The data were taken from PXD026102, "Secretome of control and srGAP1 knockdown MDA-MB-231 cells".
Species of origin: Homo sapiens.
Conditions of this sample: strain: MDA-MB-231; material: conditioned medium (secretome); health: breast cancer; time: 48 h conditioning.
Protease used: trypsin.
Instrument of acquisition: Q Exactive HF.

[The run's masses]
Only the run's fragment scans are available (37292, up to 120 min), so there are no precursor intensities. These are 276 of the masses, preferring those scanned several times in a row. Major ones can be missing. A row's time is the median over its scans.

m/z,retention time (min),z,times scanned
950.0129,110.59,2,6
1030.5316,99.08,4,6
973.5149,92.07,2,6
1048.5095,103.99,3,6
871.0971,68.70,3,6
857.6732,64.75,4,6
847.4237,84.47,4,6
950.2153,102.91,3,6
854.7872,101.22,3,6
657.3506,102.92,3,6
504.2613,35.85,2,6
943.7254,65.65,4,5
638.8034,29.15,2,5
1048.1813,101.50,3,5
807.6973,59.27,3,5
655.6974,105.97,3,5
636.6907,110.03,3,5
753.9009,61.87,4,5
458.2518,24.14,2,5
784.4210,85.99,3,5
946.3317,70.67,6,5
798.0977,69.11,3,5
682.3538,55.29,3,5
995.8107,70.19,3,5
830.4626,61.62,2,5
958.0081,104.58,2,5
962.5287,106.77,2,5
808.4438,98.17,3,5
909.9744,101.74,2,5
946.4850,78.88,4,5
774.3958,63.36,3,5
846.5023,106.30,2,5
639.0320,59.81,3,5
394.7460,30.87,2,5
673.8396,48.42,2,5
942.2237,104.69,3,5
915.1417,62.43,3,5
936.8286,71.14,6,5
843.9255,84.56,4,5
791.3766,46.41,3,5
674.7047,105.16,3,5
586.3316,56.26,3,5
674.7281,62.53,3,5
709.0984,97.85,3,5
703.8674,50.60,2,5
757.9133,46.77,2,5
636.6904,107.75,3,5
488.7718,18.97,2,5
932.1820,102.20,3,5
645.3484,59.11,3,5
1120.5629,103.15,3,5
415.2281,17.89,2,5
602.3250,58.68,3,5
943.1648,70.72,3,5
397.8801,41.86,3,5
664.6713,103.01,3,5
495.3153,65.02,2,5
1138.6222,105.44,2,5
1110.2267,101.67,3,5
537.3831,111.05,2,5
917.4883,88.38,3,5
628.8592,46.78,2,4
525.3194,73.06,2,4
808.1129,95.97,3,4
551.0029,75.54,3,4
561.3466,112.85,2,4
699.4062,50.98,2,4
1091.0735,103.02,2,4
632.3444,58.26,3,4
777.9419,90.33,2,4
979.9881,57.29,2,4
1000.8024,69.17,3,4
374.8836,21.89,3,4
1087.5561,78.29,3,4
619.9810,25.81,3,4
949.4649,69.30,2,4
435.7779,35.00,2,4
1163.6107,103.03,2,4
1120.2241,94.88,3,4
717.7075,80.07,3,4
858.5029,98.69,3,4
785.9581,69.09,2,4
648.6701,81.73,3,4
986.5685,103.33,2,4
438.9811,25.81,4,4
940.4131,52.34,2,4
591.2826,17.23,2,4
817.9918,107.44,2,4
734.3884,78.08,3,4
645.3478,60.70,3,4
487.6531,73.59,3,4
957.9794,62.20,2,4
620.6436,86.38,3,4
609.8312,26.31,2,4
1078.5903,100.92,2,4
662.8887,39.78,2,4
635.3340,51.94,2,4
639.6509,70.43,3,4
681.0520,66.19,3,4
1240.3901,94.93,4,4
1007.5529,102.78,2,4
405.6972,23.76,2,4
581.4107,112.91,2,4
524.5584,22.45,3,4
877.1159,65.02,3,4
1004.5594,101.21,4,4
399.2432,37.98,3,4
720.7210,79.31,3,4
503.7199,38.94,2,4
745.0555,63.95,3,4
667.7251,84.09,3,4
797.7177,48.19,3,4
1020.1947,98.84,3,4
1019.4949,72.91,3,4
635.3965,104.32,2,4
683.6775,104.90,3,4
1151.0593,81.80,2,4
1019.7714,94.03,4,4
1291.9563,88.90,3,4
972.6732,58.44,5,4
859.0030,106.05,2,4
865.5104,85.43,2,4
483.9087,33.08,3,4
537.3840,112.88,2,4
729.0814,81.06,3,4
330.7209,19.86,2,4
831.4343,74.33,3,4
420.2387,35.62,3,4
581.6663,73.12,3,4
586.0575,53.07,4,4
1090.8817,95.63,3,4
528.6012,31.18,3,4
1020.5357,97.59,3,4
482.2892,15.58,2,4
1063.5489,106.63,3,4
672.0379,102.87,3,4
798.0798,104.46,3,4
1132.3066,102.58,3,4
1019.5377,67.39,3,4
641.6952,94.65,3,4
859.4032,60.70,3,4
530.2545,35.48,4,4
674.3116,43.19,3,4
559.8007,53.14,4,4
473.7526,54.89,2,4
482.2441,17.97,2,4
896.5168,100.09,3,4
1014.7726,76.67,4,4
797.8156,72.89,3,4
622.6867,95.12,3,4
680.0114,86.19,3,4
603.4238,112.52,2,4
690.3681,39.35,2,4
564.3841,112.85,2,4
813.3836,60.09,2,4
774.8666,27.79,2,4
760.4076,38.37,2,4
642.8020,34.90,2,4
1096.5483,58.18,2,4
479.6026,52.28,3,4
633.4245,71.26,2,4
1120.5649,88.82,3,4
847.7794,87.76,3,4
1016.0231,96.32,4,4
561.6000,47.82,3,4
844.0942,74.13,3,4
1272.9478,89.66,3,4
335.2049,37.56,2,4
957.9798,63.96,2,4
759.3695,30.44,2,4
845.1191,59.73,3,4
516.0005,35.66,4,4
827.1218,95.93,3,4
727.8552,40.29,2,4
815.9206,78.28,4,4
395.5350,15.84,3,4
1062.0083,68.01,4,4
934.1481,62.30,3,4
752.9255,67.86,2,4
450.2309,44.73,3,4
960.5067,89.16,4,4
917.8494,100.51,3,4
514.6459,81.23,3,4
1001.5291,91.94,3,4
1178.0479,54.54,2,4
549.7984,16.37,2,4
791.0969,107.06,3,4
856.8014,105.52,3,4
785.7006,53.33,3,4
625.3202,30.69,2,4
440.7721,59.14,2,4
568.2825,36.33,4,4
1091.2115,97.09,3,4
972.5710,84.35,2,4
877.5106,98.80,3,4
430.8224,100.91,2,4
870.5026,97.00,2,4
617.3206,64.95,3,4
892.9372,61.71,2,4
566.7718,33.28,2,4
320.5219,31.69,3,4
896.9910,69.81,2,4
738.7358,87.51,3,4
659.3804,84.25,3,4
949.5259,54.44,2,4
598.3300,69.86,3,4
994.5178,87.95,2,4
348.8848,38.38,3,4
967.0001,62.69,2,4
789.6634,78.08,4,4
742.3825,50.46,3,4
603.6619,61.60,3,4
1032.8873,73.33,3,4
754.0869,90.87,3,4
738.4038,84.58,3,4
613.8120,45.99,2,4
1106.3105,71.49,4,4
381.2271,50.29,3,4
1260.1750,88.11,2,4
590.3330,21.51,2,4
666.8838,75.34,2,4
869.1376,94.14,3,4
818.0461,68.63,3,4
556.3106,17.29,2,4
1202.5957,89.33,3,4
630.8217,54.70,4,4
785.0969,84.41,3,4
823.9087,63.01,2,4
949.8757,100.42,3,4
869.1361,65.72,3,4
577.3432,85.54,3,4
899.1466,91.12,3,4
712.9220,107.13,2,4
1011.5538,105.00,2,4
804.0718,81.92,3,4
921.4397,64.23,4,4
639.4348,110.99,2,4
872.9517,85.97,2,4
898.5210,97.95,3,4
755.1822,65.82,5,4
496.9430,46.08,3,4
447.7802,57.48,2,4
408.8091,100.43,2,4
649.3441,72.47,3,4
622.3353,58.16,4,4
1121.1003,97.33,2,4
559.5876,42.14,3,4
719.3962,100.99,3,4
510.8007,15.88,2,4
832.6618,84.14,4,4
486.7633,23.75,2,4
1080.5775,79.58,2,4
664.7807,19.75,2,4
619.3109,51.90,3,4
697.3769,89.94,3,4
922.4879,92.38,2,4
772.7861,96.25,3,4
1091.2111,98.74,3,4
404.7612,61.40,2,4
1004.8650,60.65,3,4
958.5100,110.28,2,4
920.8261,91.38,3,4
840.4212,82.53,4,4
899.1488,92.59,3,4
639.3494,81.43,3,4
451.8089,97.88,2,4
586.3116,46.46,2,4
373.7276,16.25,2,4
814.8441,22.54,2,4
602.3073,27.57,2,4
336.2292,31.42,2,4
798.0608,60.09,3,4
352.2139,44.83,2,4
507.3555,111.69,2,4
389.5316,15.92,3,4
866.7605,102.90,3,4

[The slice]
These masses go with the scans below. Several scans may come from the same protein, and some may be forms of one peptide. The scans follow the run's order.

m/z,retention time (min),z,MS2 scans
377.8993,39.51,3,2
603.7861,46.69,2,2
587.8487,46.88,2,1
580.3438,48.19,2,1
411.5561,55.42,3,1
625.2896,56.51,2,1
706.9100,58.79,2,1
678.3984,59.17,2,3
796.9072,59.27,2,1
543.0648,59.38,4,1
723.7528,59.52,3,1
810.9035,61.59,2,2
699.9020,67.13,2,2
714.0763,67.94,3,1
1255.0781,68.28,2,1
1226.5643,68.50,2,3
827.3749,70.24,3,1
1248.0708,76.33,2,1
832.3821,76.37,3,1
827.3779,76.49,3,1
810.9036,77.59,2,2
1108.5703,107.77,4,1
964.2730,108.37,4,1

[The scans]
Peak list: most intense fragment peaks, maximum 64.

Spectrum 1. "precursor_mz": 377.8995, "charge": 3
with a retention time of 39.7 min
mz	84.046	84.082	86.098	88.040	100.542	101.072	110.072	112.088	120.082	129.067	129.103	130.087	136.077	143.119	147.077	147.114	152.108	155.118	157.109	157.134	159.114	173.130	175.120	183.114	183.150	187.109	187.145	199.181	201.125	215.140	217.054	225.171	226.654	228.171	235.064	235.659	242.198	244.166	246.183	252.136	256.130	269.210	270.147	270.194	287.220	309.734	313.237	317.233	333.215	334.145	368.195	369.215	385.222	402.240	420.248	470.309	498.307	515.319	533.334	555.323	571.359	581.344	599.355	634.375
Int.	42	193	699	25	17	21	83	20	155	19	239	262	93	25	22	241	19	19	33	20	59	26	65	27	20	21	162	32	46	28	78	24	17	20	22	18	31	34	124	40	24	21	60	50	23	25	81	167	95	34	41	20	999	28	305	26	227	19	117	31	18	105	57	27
Possible peptides:
1. RIDITLSSVK | 99%
Protein: Galectin-3-binding protein (LGALS3BP, Q08380)
Assignments: K-NH3 immonium at 84.082, L/I immonium at 86.098, D immonium at 88.040, R-NH3 immonium at 112.088, y1-H2O at 129.103, y1-NH3 at 130.087, y1 at 147.114, internal SV-CO at 159.114, internal LS-CO at 173.130, internal LS-H2O at 183.114, internal SV at 187.109, internal IT-CO at 187.145, internal LS at 201.125, internal IT at 215.140, y2-H2O at 228.171, a2 at 242.198, y2 at 246.183, b2 at 270.194, y3 at 333.215, b3-NH3 at 368.195, b3 at 385.222, y4-H2O at 402.240, y4 at 420.248, a4 at 470.309, b4 at 498.307, y5-H2O at 515.319, y5 at 533.334, a5 at 571.359, b5-H2O at 581.344, b5 at 599.355, y6 at 634.375

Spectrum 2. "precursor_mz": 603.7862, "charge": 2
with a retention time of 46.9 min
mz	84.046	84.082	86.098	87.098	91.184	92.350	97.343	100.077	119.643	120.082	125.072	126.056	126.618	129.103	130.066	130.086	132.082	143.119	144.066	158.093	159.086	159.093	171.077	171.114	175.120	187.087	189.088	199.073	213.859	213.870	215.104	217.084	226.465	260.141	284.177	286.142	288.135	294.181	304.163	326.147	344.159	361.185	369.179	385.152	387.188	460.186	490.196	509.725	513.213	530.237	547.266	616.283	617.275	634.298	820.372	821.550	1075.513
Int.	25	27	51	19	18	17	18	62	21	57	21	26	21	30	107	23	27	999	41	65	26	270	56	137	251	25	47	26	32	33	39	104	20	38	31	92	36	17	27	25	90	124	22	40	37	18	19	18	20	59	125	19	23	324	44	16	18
Possible peptides:
1. AVDTWSWGER | 99%
Protein: Galectin-3-binding protein (LGALS3BP, Q08380)
Assignments: E-H2O immonium at 84.046, a2 at 143.119, y1-NH3 at 158.093, W immonium at 159.093, b2 at 171.114, y1 at 175.120, internal DT-CO at 189.088, internal DT-H2O at 199.073, internal VD at 215.104, internal DT at 217.084, internal TW-CO at 260.141, b3 at 286.142, internal TW at 288.135, y2 at 304.163, y3-NH3 at 344.159, y3 at 361.185, b4-H2O at 369.179, b4 at 387.188, internal SWGE at 460.186, internal DTWS at 490.196, y8-H2O^2 at 509.725, y4-NH3 at 530.237, y4 at 547.266, y5-H2O at 616.283, y5-NH3 at 617.275, y5 at 634.298, y6 at 820.372

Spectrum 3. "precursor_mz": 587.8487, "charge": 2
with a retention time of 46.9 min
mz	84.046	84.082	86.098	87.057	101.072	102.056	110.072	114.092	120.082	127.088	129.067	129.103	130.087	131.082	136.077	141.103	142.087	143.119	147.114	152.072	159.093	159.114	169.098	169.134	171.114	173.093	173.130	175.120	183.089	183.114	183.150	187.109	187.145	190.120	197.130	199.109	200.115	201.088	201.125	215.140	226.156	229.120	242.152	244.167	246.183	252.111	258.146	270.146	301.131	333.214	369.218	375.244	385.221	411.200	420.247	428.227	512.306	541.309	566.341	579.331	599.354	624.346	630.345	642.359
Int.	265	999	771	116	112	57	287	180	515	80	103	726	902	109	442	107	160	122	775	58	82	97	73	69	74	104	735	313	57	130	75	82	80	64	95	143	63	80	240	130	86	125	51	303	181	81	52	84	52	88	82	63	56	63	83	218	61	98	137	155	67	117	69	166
Against scan 1, this peptide measures about 43.01 Da heavier. Shared peaks include scan 1's y1, y2, y3 and y4. Shifted by that mass: scan 1's b3 to 428.227, b4 to 541.309, b5 to 642.359.
Possible peptides:
1. [Carbamyl]-RIDITLSSVK | 90%
Protein: Galectin-3-binding protein (LGALS3BP, Q08380)
Assignments: K-NH3 immonium at 84.082, L/I immonium at 86.098, y1-H2O at 129.103, y1-NH3 at 130.087, y1 at 147.114, b1 at 200.115, y2 at 246.183, y3 at 333.214, b6-H2O^2 at 369.218, b3-NH3 at 411.200, y4 at 420.247, b3 at 428.227, b4 at 541.309, precursor-NH3^2 at 579.331, b5-H2O at 624.346, b5 at 642.359

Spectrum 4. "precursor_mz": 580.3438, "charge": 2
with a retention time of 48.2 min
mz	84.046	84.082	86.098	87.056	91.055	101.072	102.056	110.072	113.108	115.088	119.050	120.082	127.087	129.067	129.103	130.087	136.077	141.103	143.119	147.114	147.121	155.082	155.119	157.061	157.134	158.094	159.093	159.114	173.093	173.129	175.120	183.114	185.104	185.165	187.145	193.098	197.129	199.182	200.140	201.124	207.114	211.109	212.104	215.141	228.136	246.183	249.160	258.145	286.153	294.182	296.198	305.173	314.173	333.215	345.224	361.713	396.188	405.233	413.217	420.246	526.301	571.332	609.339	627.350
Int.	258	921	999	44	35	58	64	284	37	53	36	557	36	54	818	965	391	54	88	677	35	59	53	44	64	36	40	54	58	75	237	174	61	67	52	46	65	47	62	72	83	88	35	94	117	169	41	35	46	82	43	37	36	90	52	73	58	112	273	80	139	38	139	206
Against scan 1, the neutral mass is about 28.00 Da heavier. The peaks in common include that scan's y1, y2, y3 and y4. Moved by the same mass: that scan's b3 to 413.217, b4 to 526.301, b5 to 627.350.
Possible peptides:
1. [Formyl]-RIDITLSSVK | 85%
Protein: Galectin-3-binding protein (LGALS3BP, Q08380)
Assignments: K-NH3 immonium at 84.082, L/I immonium at 86.098, y1-H2O at 129.103, y1-NH3 at 130.087, y1 at 147.114, internal LS-CO at 173.129, internal LS-H2O at 183.114, b1 at 185.104, internal IT-CO at 187.145, internal IT-H2O at 197.129, internal LS at 201.124, internal IT at 215.141, y2 at 246.183, b5-H2O^2 at 305.173, y3 at 333.215, b6-H2O^2 at 361.713, b3-NH3 at 396.188, b7-H2O^2 at 405.233, b3 at 413.217, y4 at 420.246, b4 at 526.301, precursor-H2O^2 at 571.332, b5-H2O at 609.339, b5 at 627.350

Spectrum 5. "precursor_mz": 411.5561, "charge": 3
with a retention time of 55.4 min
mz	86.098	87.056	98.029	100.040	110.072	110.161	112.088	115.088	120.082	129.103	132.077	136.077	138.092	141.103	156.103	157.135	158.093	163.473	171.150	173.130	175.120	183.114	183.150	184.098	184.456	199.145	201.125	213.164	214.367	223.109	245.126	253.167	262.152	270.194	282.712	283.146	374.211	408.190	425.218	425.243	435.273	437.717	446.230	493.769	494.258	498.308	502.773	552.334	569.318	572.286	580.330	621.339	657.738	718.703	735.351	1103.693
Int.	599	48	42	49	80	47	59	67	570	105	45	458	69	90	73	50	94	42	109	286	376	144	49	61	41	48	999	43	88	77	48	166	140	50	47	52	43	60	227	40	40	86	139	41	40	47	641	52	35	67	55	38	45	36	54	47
Possible peptides:
1. DLLRYFYSR | 99%
Protein: Galectin-3-binding protein (LGALS3BP, Q08380)
Assignments: L/I immonium at 86.098, R-NH3 immonium at 112.088, F immonium at 120.082, Y immonium at 136.077, y1-NH3 at 158.093, y1 at 175.120, a2 at 201.125, y2-NH3 at 245.126, y2 at 262.152, internal LR at 270.194, y3-NH3 at 408.190, y3 at 425.218, y6-NH3^2 at 437.717, y6^2 at 446.230, y7-H2O^2 at 493.769, y7-NH3^2 at 494.258, b4 at 498.308, y7^2 at 502.773, y4 at 572.286, internal LRYF at 580.330, y5 at 735.351

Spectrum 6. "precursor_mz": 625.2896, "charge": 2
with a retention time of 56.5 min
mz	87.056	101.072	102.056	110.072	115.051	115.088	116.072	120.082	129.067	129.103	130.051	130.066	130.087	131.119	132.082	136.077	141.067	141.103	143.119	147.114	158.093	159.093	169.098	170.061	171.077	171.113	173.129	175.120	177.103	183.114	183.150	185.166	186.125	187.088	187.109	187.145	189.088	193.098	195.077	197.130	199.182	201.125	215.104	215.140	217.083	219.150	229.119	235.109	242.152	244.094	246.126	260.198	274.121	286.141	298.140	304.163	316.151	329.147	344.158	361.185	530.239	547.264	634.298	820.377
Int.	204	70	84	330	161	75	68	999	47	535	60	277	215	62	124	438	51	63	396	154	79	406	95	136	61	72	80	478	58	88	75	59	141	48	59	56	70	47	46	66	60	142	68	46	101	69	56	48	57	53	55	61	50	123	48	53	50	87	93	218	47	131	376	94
Relative to scan 2, this peptide measures about 43.01 Da heavier. Shared peaks include scan 2's y1, y2, y3, y4, y5 and y6. Moved by the same mass: scan 2's b3 to 329.147.
Possible peptides:
1. [Carbamyl]-AVDTWSWGER | 80%
Protein: Galectin-3-binding protein (LGALS3BP, Q08380), if the peptide is right
Assignments: a1 at 87.056, E immonium at 102.056, b1 at 115.051, y1-NH3 at 158.093, W immonium at 159.093, y1 at 175.120, a2 at 186.125, internal VDT-H2O at 298.140, y2 at 304.163, internal VDT at 316.151, b3 at 329.147, y3-NH3 at 344.158, y3 at 361.185, y4-NH3 at 530.239, y4 at 547.264, y5 at 634.298, y6 at 820.377

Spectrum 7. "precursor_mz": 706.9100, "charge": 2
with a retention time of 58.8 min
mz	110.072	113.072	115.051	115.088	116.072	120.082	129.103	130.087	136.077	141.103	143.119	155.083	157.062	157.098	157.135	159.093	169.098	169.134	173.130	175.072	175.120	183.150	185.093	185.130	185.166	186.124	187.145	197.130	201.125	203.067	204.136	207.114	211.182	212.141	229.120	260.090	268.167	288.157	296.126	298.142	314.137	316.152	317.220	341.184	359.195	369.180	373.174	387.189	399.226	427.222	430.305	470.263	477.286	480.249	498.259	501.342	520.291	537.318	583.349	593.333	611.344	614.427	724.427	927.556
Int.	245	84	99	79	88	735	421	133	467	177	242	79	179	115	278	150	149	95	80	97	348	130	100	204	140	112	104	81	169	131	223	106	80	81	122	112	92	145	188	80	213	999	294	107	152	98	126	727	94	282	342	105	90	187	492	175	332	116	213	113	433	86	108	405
Possible peptides: none found

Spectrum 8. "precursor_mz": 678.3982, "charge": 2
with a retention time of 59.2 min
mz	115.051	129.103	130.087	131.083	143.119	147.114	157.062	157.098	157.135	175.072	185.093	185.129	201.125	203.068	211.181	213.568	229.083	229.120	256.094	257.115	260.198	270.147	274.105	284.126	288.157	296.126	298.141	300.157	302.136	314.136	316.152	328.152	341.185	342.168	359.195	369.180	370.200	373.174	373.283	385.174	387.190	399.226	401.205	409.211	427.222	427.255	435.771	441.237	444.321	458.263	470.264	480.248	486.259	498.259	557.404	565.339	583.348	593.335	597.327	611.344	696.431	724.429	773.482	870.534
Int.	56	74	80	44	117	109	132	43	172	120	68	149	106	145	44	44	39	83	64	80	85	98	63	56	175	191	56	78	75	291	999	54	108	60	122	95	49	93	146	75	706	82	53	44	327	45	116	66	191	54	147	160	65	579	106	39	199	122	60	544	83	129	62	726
Possible peptides:
1. SDLAVPSELALLK | 99%
Protein: Galectin-3-binding protein (LGALS3BP, Q08380)
Assignments: y1-H2O at 129.103, y1-NH3 at 130.087, y1 at 147.114, internal PS-CO at 157.098, internal LA-CO at 157.135, a2 at 175.072, internal PS at 185.093, internal LA at 185.129, internal DL-CO at 201.125, b2 at 203.068, internal DL at 229.120, y2 at 260.198, a3 at 288.157, internal PSE-H2O at 296.126, b3-H2O at 298.141, internal DLA at 300.157, internal PSE at 314.136, b3 at 316.152, a4 at 359.195, b4-H2O at 369.180, y3 at 373.283, b4 at 387.190, internal DLAV at 399.226, internal SELA at 401.205, internal PSEL at 427.222, y8-NH3^2 at 427.255, y8^2 at 435.771, y4 at 444.321, a5 at 458.263, b5 at 486.259, internal PSELA at 498.259, y5 at 557.404, internal PSELAL at 611.344, y7 at 773.482, y8 at 870.534

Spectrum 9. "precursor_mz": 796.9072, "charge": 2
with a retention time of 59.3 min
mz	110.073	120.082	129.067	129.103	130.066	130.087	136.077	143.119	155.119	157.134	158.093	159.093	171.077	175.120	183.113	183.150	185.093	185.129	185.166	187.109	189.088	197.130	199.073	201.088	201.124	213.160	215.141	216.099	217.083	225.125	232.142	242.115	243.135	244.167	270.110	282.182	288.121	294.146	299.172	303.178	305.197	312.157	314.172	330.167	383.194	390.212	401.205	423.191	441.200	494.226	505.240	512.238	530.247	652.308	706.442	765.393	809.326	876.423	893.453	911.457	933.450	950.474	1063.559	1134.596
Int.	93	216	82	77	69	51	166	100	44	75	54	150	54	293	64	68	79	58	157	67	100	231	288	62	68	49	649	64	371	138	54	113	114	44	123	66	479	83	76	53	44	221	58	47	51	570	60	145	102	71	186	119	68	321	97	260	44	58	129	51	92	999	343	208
Possible peptides:
1. ELSEALGQIFDSQR | 99%
Protein: Galectin-3-binding protein (LGALS3BP, Q08380)
Assignments: F immonium at 120.082, internal AL-CO at 157.134, y1-NH3 at 158.093, y1 at 175.120, internal LS-H2O at 183.113, internal AL at 185.129, internal SE-CO at 189.088, internal SE-H2O at 199.073, internal EA at 201.088, internal LS at 201.124, a2 at 215.141, internal SQ at 216.099, internal SE at 217.083, b2-H2O at 225.125, b2 at 243.135, internal SEA-H2O at 270.110, internal SEA at 288.121, internal LGQ at 299.172, y2 at 303.178, b3-H2O at 312.157, internal EAL at 314.172, b3 at 330.167, y3 at 390.212, internal LSEA at 401.205, b4-H2O at 441.200, y4 at 505.240, b5-H2O at 512.238, b5 at 530.247, y5 at 652.308, y6 at 765.393, y7-NH3 at 876.423, y7 at 893.453, y8-NH3 at 933.450, y8 at 950.474, y9 at 1063.559, y10 at 1134.596

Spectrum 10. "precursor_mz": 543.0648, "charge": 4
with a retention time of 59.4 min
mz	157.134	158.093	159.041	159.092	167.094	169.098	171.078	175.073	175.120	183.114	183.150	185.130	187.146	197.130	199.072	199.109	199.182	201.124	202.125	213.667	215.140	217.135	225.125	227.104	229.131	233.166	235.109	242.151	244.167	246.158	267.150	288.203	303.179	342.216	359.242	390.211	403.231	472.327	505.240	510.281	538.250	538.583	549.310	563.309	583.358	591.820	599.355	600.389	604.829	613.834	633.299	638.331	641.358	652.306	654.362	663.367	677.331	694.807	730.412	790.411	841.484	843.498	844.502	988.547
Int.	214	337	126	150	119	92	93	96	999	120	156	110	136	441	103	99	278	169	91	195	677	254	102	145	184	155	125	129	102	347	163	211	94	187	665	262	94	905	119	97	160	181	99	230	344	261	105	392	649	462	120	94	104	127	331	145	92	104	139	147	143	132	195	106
Possible peptides:
1. [Carbamidomethyl]-KTLQALEFHTVPFQLLAR | 65%
2. K[Carbamidomethyl]TLQALEFHTVPFQLLAR | 5%
The site of the modification is ambiguous.
Protein: Galectin-3-binding protein (LGALS3BP, Q08380), if the peptide is right
Assignments under the best match: internal AL-CO at 157.134, y1-NH3 at 158.093, y1 at 175.120, internal TV-H2O at 183.114, internal AL at 185.130, internal TL-CO at 187.146, internal VP at 197.130, internal TV at 201.124, internal TL at 215.140, y2-NH3 at 229.131, internal LQ at 242.151, y2 at 246.158, y3-NH3 at 342.216, y3 at 359.242, y4 at 472.327, b9^2 at 563.309, y5-NH3 at 583.358, b5 at 599.355, y5 at 600.389, b10-H2O^2 at 604.829, b10^2 at 613.834, b11-H2O^2 at 654.362, b11^2 at 663.367, b7 at 841.484, y7 at 844.502, b8 at 988.547

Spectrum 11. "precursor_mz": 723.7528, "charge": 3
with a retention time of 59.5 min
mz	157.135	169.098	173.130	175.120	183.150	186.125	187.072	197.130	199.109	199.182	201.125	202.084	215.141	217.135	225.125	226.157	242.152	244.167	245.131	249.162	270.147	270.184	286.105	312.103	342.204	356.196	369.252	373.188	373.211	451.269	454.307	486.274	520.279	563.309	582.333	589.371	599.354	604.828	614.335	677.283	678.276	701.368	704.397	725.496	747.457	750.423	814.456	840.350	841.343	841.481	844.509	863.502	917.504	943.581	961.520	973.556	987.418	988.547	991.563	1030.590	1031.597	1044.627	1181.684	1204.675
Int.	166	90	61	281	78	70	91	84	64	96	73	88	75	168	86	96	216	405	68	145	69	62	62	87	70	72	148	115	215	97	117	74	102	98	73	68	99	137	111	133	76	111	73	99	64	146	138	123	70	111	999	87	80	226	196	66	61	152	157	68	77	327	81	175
Possible peptides:
1. [Carbamidomethyl]-KTLQALEFHTVPFQLLAR | 45%
2. K[Carbamidomethyl]TLQALEFHTVPFQLLAR | 40%
The site of the modification is ambiguous.
Protein: Galectin-3-binding protein (LGALS3BP, Q08380)
Assignments under the best match: y1 at 175.120, b1 at 186.125, b2-NH3 at 270.147, internal PFQ at 373.188, internal PFQL at 486.274, b9^2 at 563.309, b5-NH3 at 582.333, b5 at 599.354, b10-H2O^2 at 604.828, y6 at 747.457, b7 at 841.481, y7 at 844.509, y8 at 943.581, b8 at 988.547, y9 at 1044.627, y10 at 1181.684

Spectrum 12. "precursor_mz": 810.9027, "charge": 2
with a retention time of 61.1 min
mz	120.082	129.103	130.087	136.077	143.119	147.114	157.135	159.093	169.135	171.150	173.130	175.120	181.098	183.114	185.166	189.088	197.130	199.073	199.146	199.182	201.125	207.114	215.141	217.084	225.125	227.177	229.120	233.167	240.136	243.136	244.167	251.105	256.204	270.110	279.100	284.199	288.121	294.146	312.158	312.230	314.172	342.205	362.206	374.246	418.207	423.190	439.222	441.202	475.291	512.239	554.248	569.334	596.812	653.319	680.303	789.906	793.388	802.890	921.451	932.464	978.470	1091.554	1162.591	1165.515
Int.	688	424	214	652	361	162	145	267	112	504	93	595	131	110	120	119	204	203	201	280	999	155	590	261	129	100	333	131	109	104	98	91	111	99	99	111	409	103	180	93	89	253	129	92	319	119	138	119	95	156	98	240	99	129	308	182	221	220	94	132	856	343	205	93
Relative to scan 9, this peptide measures about 27.99 Da heavier. The peaks in common include that scan's b2 and y1. Moved by the same mass: that scan's y3 to 418.207, y5 to 680.303, y6 to 793.388, y7 to 921.451, y8 to 978.470.
Possible peptides:
1. ELSEALGQIFDS[Formyl]QR | 90%
Protein: Galectin-3-binding protein (LGALS3BP, Q08380)
Assignments: F immonium at 120.082, y1 at 175.120, a2 at 215.141, b2-H2O at 225.125, b2 at 243.136, internal SEA-H2O at 270.110, internal SEA at 288.121, b3-H2O at 312.158, internal EAL at 314.172, y3 at 418.207, b4-H2O at 441.202, b5-H2O at 512.239, y5 at 680.303, y6 at 793.388, y7 at 921.451, y8 at 978.470, y9 at 1091.554, y10 at 1162.591

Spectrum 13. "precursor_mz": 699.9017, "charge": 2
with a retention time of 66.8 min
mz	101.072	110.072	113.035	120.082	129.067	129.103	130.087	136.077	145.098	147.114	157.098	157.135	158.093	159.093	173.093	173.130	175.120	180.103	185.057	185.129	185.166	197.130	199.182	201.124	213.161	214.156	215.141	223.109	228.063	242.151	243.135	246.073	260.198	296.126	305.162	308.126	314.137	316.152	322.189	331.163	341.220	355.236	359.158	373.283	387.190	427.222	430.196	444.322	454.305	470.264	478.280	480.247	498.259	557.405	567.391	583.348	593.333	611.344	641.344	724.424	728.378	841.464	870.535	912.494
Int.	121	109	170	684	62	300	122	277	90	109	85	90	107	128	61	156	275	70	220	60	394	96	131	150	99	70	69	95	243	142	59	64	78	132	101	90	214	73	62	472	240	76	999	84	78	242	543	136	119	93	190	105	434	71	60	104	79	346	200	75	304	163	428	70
Relative to scan 8, this peptide measures about 43.01 Da heavier. Shared peaks include scan 8's y1, y2, y3, y4, y5 and y8. Moved by the same mass: scan 8's b2 to 246.073, b3 to 359.158, b4 to 430.196.
Possible peptides:
1. [Carbamyl]-SDLAVPSELALLK | 90%
Protein: Galectin-3-binding protein (LGALS3BP, Q08380)
Assignments: y1-H2O at 129.103, y1-NH3 at 130.087, y1 at 147.114, b2-H2O at 228.063, b2 at 246.073, y2 at 260.198, internal PSE-H2O at 296.126, internal PSE at 314.137, a3 at 331.163, b3 at 359.158, y3 at 373.283, internal PSEL at 427.222, b4 at 430.196, y4 at 444.322, internal PSELA at 498.259, y5 at 557.405, internal PSELAL at 611.344, y8 at 870.535

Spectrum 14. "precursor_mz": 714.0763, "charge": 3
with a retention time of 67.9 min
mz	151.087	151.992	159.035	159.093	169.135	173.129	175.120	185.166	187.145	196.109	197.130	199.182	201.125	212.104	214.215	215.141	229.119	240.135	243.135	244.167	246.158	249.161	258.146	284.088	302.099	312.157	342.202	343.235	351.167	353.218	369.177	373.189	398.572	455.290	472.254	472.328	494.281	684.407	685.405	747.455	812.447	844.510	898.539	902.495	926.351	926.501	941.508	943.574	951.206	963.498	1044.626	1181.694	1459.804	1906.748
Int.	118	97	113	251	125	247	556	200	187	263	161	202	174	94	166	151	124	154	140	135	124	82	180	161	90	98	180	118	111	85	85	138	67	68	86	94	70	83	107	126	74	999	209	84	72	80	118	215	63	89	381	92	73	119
Possible peptides:
1. [Formyl]-KTLQALEFHTVPFQLLAR | 85%
2. K[Formyl]TLQALEFHTVPFQLLAR | 5%
The site of the modification is ambiguous.
Protein: Galectin-3-binding protein (LGALS3BP, Q08380)
Assignments under the best match: internal VP-CO at 169.135, internal TV-CO at 173.129, y1 at 175.120, internal TL-CO at 187.145, internal VP at 197.130, internal TV at 201.125, internal TL at 215.141, b2-H2O at 240.135, internal LE at 243.135, y2 at 246.158, b2 at 258.146, a3 at 343.235, b3-H2O at 353.218, internal PFQ at 373.189, y4 at 472.328, y6 at 747.455, b7 at 812.447, y7 at 844.510, b8-H2O at 941.508, y8 at 943.574, y9 at 1044.626, y10 at 1181.694

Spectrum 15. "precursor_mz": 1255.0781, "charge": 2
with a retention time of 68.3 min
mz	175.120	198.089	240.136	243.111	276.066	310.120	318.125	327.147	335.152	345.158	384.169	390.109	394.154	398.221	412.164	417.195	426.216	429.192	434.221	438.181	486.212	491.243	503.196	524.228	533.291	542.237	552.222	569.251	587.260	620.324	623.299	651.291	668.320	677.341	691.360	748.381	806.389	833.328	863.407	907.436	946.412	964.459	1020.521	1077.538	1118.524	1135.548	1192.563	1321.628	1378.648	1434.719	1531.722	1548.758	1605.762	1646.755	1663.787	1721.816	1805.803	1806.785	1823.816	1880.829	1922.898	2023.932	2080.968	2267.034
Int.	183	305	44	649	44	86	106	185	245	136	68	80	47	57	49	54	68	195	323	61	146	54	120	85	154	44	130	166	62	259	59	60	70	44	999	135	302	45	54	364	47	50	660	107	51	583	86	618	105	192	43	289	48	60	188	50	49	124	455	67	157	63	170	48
Possible peptides:
1. [Carbamidomethyl]-GQWGTVC[Carbamidomethyl]DNLWDLTDASVVC[Carbamidomethyl]R | 70%
Protein: Galectin-3-binding protein (LGALS3BP, Q08380), if the peptide is right
Assignments: y1 at 175.120, b2 at 243.111, internal C[Carbamidomethyl]D at 276.066, y2-NH3 at 318.125, internal WGT-H2O at 327.147, y2 at 335.152, internal WGT at 345.158, internal C[Carbamidomethyl]DN at 390.109, b3-NH3 at 412.164, y3-NH3 at 417.195, b3 at 429.192, y3 at 434.221, b4 at 486.212, internal C[Carbamidomethyl]DNL at 503.196, y4 at 533.291, b5-H2O at 569.251, b5 at 587.260, y5 at 620.324, b6-H2O at 668.320, y6 at 691.360, y7 at 806.389, y8 at 907.436, y9 at 1020.521, y10-NH3 at 1118.524, y10 at 1135.548, y11 at 1321.628, y12 at 1434.719, y13-NH3 at 1531.722, y13 at 1548.758, y14-NH3 at 1646.755, y14 at 1663.787, y15-H2O at 1805.803, y15-NH3 at 1806.785, y15 at 1823.816, y16 at 1922.898, y17 at 2023.932, y18 at 2080.968, y19 at 2267.034

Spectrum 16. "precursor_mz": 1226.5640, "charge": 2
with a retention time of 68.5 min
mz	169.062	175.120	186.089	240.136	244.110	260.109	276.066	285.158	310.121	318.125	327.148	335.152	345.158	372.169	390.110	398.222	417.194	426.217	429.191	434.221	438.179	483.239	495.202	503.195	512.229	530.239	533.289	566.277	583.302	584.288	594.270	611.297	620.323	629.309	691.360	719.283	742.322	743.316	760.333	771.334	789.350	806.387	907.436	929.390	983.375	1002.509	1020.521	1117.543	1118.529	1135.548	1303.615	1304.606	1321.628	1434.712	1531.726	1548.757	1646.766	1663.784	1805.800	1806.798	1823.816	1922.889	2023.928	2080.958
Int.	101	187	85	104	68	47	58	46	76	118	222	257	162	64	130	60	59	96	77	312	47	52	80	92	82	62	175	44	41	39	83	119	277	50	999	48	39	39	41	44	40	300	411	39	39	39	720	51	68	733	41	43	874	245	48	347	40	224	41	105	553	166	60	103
Possible peptides:
1. GQWGTVC[Carbamidomethyl]DNLWDLTDASVVC[Carbamidomethyl]R | 99%
Protein: Galectin-3-binding protein (LGALS3BP, Q08380)
Assignments: b2-NH3 at 169.062, y1 at 175.120, b2 at 186.089, internal WG at 244.110, internal VC[Carbamidomethyl] at 260.109, internal C[Carbamidomethyl]D at 276.066, y2-NH3 at 318.125, internal WGT-H2O at 327.148, y2 at 335.152, internal WGT at 345.158, b3 at 372.169, internal C[Carbamidomethyl]DN at 390.110, y3-NH3 at 417.194, b4 at 429.191, y3 at 434.221, internal C[Carbamidomethyl]DNL at 503.195, b5-H2O at 512.229, b5 at 530.239, y4 at 533.289, b6-H2O at 611.297, y5 at 620.323, b6 at 629.309, y6 at 691.360, b7-H2O at 771.334, y7 at 806.387, y8 at 907.436, y9-H2O at 1002.509, y9 at 1020.521, y10-H2O at 1117.543, y10-NH3 at 1118.529, y10 at 1135.548, y11-H2O at 1303.615, y11-NH3 at 1304.606, y11 at 1321.628, y12 at 1434.712, y13-NH3 at 1531.726, y13 at 1548.757, y14-NH3 at 1646.766, y14 at 1663.784, y15-H2O at 1805.800, y15-NH3 at 1806.798, y15 at 1823.816, y16 at 1922.889, y17 at 2023.928, y18 at 2080.958

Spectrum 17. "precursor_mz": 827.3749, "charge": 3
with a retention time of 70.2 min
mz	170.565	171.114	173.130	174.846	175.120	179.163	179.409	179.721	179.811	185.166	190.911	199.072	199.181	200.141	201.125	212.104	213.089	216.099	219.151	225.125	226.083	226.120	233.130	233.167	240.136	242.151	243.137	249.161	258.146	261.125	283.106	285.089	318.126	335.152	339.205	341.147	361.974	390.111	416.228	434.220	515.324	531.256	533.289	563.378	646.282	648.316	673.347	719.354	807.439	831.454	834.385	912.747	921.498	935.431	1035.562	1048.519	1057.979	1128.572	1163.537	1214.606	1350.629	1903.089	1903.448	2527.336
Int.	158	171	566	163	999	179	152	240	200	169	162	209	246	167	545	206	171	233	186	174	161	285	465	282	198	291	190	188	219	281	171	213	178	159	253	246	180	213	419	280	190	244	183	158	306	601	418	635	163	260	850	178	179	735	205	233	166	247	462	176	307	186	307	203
Compared with scan 16, this peptide measures about 27.99 Da heavier. The peaks in common include that scan's y1, y2, y3 and y4. Moved by the same mass: scan 16's y5 to 648.316, y6 to 719.354, y7 to 834.385, y8 to 935.431, y9 to 1048.519.
Possible peptides:
1. GQWGTVC[Carbamidomethyl]DNLWDLTDAS[Formyl]VVC[Carbamidomethyl]R | 90%
Protein: Galectin-3-binding protein (LGALS3BP, Q08380)
Assignments: y1 at 175.120, internal GTV-H2O at 240.136, internal GTV at 258.146, y2-NH3 at 318.126, y2 at 335.152, internal C[Carbamidomethyl]DN at 390.111, y3 at 434.220, y4 at 533.289, y5 at 648.316, y6 at 719.354, y7 at 834.385, y8 at 935.431, y9 at 1048.519, y10 at 1163.537

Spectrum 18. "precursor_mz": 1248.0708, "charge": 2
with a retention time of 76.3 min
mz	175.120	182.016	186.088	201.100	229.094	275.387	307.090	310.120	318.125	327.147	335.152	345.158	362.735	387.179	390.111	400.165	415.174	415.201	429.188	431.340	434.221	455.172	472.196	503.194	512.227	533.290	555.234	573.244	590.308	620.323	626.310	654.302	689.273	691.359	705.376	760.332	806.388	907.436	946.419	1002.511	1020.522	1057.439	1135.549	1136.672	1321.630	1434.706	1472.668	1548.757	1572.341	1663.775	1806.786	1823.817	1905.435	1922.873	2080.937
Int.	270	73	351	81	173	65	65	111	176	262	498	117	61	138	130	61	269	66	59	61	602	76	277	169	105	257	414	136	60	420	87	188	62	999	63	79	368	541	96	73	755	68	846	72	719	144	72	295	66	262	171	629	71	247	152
Compared with scan 16, this peptide measures about 43.01 Da heavier. The peaks in common include scan 16's y9, y10, y11, y12, y13, y14, y15 and y16. Moved by the same mass: scan 16's b3 to 415.174, b4 to 472.196, b5 to 573.244.
Possible peptides:
1. [Carbamyl]-GQWGTVC[Carbamidomethyl]DNLWDLTDASVVC[Carbamidomethyl]R | 85%
Protein: Galectin-3-binding protein (LGALS3BP, Q08380)
Assignments: y1 at 175.120, a2 at 201.100, b2 at 229.094, y2-NH3 at 318.125, internal WGT-H2O at 327.147, y2 at 335.152, internal WGT at 345.158, a3 at 387.179, internal C[Carbamidomethyl]DN at 390.111, b3 at 415.174, internal LWD at 415.201, y3 at 434.221, b4-NH3 at 455.172, b4 at 472.196, internal C[Carbamidomethyl]DNL at 503.194, y4 at 533.290, b5-H2O at 555.234, b5 at 573.244, y5 at 620.323, b6-H2O at 654.302, y6 at 691.359, y7 at 806.388, y8 at 907.436, y9-H2O at 1002.511, y9 at 1020.522, y10 at 1135.549, y11 at 1321.630, y12 at 1434.706, y13 at 1548.757, y14 at 1663.775, y15-NH3 at 1806.786, y15 at 1823.817, y16 at 1922.873

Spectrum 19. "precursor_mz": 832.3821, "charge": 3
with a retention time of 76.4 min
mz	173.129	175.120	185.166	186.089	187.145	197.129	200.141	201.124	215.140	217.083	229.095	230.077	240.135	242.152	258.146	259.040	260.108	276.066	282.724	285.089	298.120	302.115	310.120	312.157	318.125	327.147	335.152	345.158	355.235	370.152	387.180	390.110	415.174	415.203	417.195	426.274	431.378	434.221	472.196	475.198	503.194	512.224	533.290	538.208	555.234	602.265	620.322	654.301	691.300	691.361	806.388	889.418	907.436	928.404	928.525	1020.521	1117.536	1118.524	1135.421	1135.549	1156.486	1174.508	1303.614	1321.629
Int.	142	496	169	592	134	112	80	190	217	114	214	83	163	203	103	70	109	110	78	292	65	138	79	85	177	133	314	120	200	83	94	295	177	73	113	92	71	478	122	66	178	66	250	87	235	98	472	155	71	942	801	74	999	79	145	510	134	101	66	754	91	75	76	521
The same neutral mass as scan 18, in a different charge state and at about the same time. Shared peaks include scan 18's y4, y5, y6, y7, y8, y9, y10 and y11.
Possible peptides:
1. [Carbamyl]-GQWGTVC[Carbamidomethyl]DNLWDLTDASVVC[Carbamidomethyl]R | 85%
Protein: Galectin-3-binding protein (LGALS3BP, Q08380)
Assignments: internal TV-CO at 173.129, y1 at 175.120, internal LT-CO at 187.145, internal LT-H2O at 197.129, internal TV at 201.124, internal LT at 215.140, internal TD at 217.083, b2 at 229.095, internal DN at 230.077, internal GTV-H2O at 240.135, internal GTV at 258.146, internal VC[Carbamidomethyl] at 260.108, internal C[Carbamidomethyl]D at 276.066, internal WD at 302.115, y2-NH3 at 318.125, internal WGT-H2O at 327.147, y2 at 335.152, internal WGT at 345.158, a3 at 387.180, internal C[Carbamidomethyl]DN at 390.110, b3 at 415.174, internal LWD at 415.203, y3-NH3 at 417.195, y3 at 434.221, b4 at 472.196, internal C[Carbamidomethyl]DNL at 503.194, y4 at 533.290, b5-H2O at 555.234, y5 at 620.322, b6-H2O at 654.301, y6 at 691.361, y7 at 806.388, y8-H2O at 889.418, y8 at 907.436, y9 at 1020.521, y10-H2O at 1117.536, y10-NH3 at 1118.524, y10 at 1135.549, b10-H2O at 1156.486, b10 at 1174.508, y11-H2O at 1303.614, y11 at 1321.629

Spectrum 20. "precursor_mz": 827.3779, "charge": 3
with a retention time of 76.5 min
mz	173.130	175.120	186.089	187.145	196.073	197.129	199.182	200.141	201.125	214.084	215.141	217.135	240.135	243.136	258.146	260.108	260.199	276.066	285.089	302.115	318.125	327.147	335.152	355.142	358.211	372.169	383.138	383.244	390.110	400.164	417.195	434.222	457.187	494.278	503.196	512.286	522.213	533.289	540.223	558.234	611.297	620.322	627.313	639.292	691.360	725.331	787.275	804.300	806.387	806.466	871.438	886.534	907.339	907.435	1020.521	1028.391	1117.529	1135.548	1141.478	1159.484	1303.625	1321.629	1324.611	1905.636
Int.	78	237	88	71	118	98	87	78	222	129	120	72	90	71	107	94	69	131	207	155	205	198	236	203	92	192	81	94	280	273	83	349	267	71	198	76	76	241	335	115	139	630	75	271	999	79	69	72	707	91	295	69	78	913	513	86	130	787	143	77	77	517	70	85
The same precursor as scan 17, but 6 min later. A modification may sit on another residue here, which would move the fragments between the two sites. Shared peaks include that scan's y1, y2, y3 and y4.
Possible peptides:
1. [Formyl]-GQWGTVC[Carbamidomethyl]DNLWDLTDASVVC[Carbamidomethyl]R | 80%
Protein: Galectin-3-binding protein (LGALS3BP, Q08380), if the peptide is right
Assignments: internal TV-CO at 173.130, y1 at 175.120, a2 at 186.089, internal LT-CO at 187.145, b2-H2O at 196.073, internal LT-H2O at 197.129, internal TV at 201.125, b2 at 214.084, internal LT at 215.141, internal GTV-H2O at 240.135, internal GTV at 258.146, internal VC[Carbamidomethyl] at 260.108, internal C[Carbamidomethyl]D at 276.066, internal WD at 302.115, y2-NH3 at 318.125, y2 at 335.152, a3 at 372.169, b3-NH3 at 383.138, internal C[Carbamidomethyl]DN at 390.110, b3 at 400.164, y3-NH3 at 417.195, y3 at 434.222, b4 at 457.187, internal C[Carbamidomethyl]DNL at 503.196, y4 at 533.289, b5-H2O at 540.223, b5 at 558.234, y5 at 620.322, b6-H2O at 639.292, y6 at 691.360, y7 at 806.387, y8 at 907.435, y9 at 1020.521, b9-H2O at 1028.391, y10-H2O at 1117.529, y10 at 1135.548, b10-H2O at 1141.478, b10 at 1159.484, y11-H2O at 1303.625, y11 at 1321.629

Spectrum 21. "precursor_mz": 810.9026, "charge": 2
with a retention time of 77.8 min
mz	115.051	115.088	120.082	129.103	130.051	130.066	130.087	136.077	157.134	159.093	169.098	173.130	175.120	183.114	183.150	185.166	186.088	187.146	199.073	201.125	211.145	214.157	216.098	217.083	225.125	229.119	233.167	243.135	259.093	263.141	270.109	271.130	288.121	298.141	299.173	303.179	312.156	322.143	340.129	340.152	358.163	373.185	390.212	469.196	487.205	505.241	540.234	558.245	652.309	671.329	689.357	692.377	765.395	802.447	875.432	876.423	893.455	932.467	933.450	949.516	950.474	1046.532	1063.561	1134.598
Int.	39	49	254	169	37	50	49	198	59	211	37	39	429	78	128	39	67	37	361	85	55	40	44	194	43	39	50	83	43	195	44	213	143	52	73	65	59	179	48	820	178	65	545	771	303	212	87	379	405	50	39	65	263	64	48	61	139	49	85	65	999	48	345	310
Compared with scan 9, this peptide measures about 27.99 Da heavier. The peaks in common include that scan's y3, y4, y5, y6, y7, y8, y9 and y10. Moved by the same mass: scan 9's b2 to 271.130, b3 to 358.163, b5 to 558.245.
Possible peptides:
1. [Formyl]-ELSEALGQIFDSQR | 70%
2. ELS[Formyl]EALGQIFDSQR | 15%
The site of the modification is ambiguous.
Protein: Galectin-3-binding protein (LGALS3BP, Q08380)
Assignments under the best match: F immonium at 120.082, a1 at 130.051, internal LS-CO at 173.130, y1 at 175.120, internal LS-H2O at 183.114, internal GQ at 186.088, internal SE-H2O at 199.073, internal LS at 201.125, internal SQ at 216.098, internal SE at 217.083, a2 at 243.135, internal SEA-H2O at 270.109, b2 at 271.130, internal SEA at 288.121, internal LGQ at 299.173, y2 at 303.179, b3-H2O at 340.152, b3 at 358.163, y3-NH3 at 373.185, y3 at 390.212, b4-H2O at 469.196, b4 at 487.205, y4 at 505.241, b5-H2O at 540.234, b5 at 558.245, y5 at 652.309, b6 at 671.329, y6 at 765.395, y7-NH3 at 876.423, y7 at 893.455, y8-H2O at 932.467, y8-NH3 at 933.450, y8 at 950.474, y9-NH3 at 1046.532, y9 at 1063.561, y10 at 1134.598

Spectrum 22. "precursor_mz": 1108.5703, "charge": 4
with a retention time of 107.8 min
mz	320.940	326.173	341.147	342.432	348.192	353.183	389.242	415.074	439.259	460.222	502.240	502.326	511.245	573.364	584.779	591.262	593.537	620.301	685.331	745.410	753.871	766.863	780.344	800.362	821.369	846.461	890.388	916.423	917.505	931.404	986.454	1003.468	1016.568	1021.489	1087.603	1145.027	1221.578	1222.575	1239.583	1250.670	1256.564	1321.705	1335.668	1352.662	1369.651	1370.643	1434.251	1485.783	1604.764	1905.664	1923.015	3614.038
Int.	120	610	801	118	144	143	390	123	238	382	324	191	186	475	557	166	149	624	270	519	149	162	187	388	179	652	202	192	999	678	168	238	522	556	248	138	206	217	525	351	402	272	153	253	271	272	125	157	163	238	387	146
Possible peptides:
1. QLQGYC[Carbamidomethyl]ASLFAILLPQDPSFQMPLDLYAYAVATGDALLEK | 90%
Protein: Galectin-3-binding protein (LGALS3BP, Q08380)
Assignments: internal PLD at 326.173, internal PQD at 341.147, internal SLF at 348.192, b3-NH3 at 353.183, y3 at 389.242, internal PLDL at 439.259, internal PSFQ at 460.222, y4 at 502.326, y5 at 573.364, internal PSFQM at 591.262, y7 at 745.410, b7 at 821.369, y8 at 846.461, b8-H2O at 890.388, y9 at 917.505, b9-H2O at 1003.468, y10 at 1016.568, b9 at 1021.489, y11 at 1087.603, b11-H2O at 1221.578, b11-NH3 at 1222.575, b11 at 1239.583, y12 at 1250.670, y13 at 1321.705, b12 at 1352.662, y18 at 1923.015

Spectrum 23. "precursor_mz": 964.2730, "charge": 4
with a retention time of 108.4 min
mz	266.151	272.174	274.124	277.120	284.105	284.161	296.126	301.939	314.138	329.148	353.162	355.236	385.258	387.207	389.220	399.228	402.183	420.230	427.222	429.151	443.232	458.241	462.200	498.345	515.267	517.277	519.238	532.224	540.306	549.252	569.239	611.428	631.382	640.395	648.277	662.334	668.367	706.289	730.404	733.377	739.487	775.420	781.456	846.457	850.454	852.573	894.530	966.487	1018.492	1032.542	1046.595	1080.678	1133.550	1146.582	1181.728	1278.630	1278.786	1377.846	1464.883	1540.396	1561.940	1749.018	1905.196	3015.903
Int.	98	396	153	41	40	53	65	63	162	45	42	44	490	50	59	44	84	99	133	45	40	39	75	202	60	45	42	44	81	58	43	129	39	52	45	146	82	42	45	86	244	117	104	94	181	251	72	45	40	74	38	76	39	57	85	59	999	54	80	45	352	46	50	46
Possible peptides:
1. LC[Carbamidomethyl]LQFLAWNFEALTQAEAWPSVPTDLLQLLLPR | 99%
Protein: Galectin-3-binding protein (LGALS3BP, Q08380)
Assignments: internal PSV-H2O at 266.151, y2 at 272.174, b2 at 274.124, internal FE at 277.120, internal PSV at 284.161, internal PTD-H2O at 296.126, internal PTD at 314.138, internal QAE at 329.148, internal LLQ at 355.236, y3 at 385.258, b3 at 387.207, internal LQF at 389.220, internal C[Carbamidomethyl]LQ at 402.183, internal PTDL at 427.222, internal NFEA at 462.200, y4 at 498.345, b4 at 515.267, internal AWNF at 519.238, internal PTDLL at 540.306, internal C[Carbamidomethyl]LQF at 549.252, y5 at 611.428, y11-NH3^2 at 631.382, b5 at 662.334, internal PTDLLQ at 668.367, y6 at 739.487, b6 at 775.420, b7 at 846.457, y7 at 852.573, b8 at 1032.542, y9 at 1080.678, b9 at 1146.582, y10 at 1181.728, y11 at 1278.786, y12 at 1377.846, y13 at 1464.883, y14 at 1561.940

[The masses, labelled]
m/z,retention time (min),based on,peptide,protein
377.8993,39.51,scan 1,RIDITLSSVK,LGALS3BP
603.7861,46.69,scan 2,AVDTWSWGER,LGALS3BP
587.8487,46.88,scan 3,[Carbamyl]-RIDITLSSVK,LGALS3BP
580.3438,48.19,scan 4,[Formyl]-RIDITLSSVK,LGALS3BP
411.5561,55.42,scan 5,DLLRYFYSR,LGALS3BP
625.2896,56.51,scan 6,[Carbamyl]-AVDTWSWGER (uncertain),"LGALS3BP, if the peptide is right"
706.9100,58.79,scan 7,no label,-
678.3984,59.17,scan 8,SDLAVPSELALLK,LGALS3BP
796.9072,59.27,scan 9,ELSEALGQIFDSQR,LGALS3BP
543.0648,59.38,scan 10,[Carbamidomethyl]-KTLQALEFHTVPFQLLAR (uncertain),"LGALS3BP, if the peptide is right"
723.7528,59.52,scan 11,[Carbamidomethyl]-KTLQALEFHTVPFQLLAR (site uncertain),LGALS3BP
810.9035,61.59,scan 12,ELSEALGQIFDS[Formyl]QR,LGALS3BP
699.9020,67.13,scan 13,[Carbamyl]-SDLAVPSELALLK,LGALS3BP
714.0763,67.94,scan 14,[Formyl]-KTLQALEFHTVPFQLLAR (site uncertain),LGALS3BP
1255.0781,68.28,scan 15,[Carbamidomethyl]-GQWGTVC[Carbamidomethyl]DNLWDLTDASVVC[Carbamidomethyl]R (uncertain),"LGALS3BP, if the peptide is right"
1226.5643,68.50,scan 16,GQWGTVC[Carbamidomethyl]DNLWDLTDASVVC[Carbamidomethyl]R,LGALS3BP
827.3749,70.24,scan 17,GQWGTVC[Carbamidomethyl]DNLWDLTDAS[Formyl]VVC[Carbamidomethyl]R,LGALS3BP
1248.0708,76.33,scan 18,[Carbamyl]-GQWGTVC[Carbamidomethyl]DNLWDLTDASVVC[Carbamidomethyl]R,LGALS3BP
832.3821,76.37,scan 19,[Carbamyl]-GQWGTVC[Carbamidomethyl]DNLWDLTDASVVC[Carbamidomethyl]R,LGALS3BP
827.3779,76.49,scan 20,[Formyl]-GQWGTVC[Carbamidomethyl]DNLWDLTDASVVC[Carbamidomethyl]R (uncertain),"LGALS3BP, if the peptide is right"
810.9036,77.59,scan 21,[Formyl]-ELSEALGQIFDSQR (site uncertain),LGALS3BP
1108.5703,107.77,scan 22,QLQGYC[Carbamidomethyl]ASLFAILLPQDPSFQMPLDLYAYAVATGDALLEK,LGALS3BP
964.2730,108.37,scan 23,LC[Carbamidomethyl]LQFLAWNFEALTQAEAWPSVPTDLLQLLLPR,LGALS3BP

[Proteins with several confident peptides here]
- Scans 1, 2, 3, 4, 5, 8, 9, 11, 12, 13, 14, 16, 17, 18, 19, 21, 22 and 23: 9 peptides of Galectin-3-binding protein (LGALS3BP, Q08380). These scans cover residues 43-63, 138-151, 207-225, 238-333 and 376-393 of its 585 residues. Scans 6, 10, 15 and 20 may belong here too.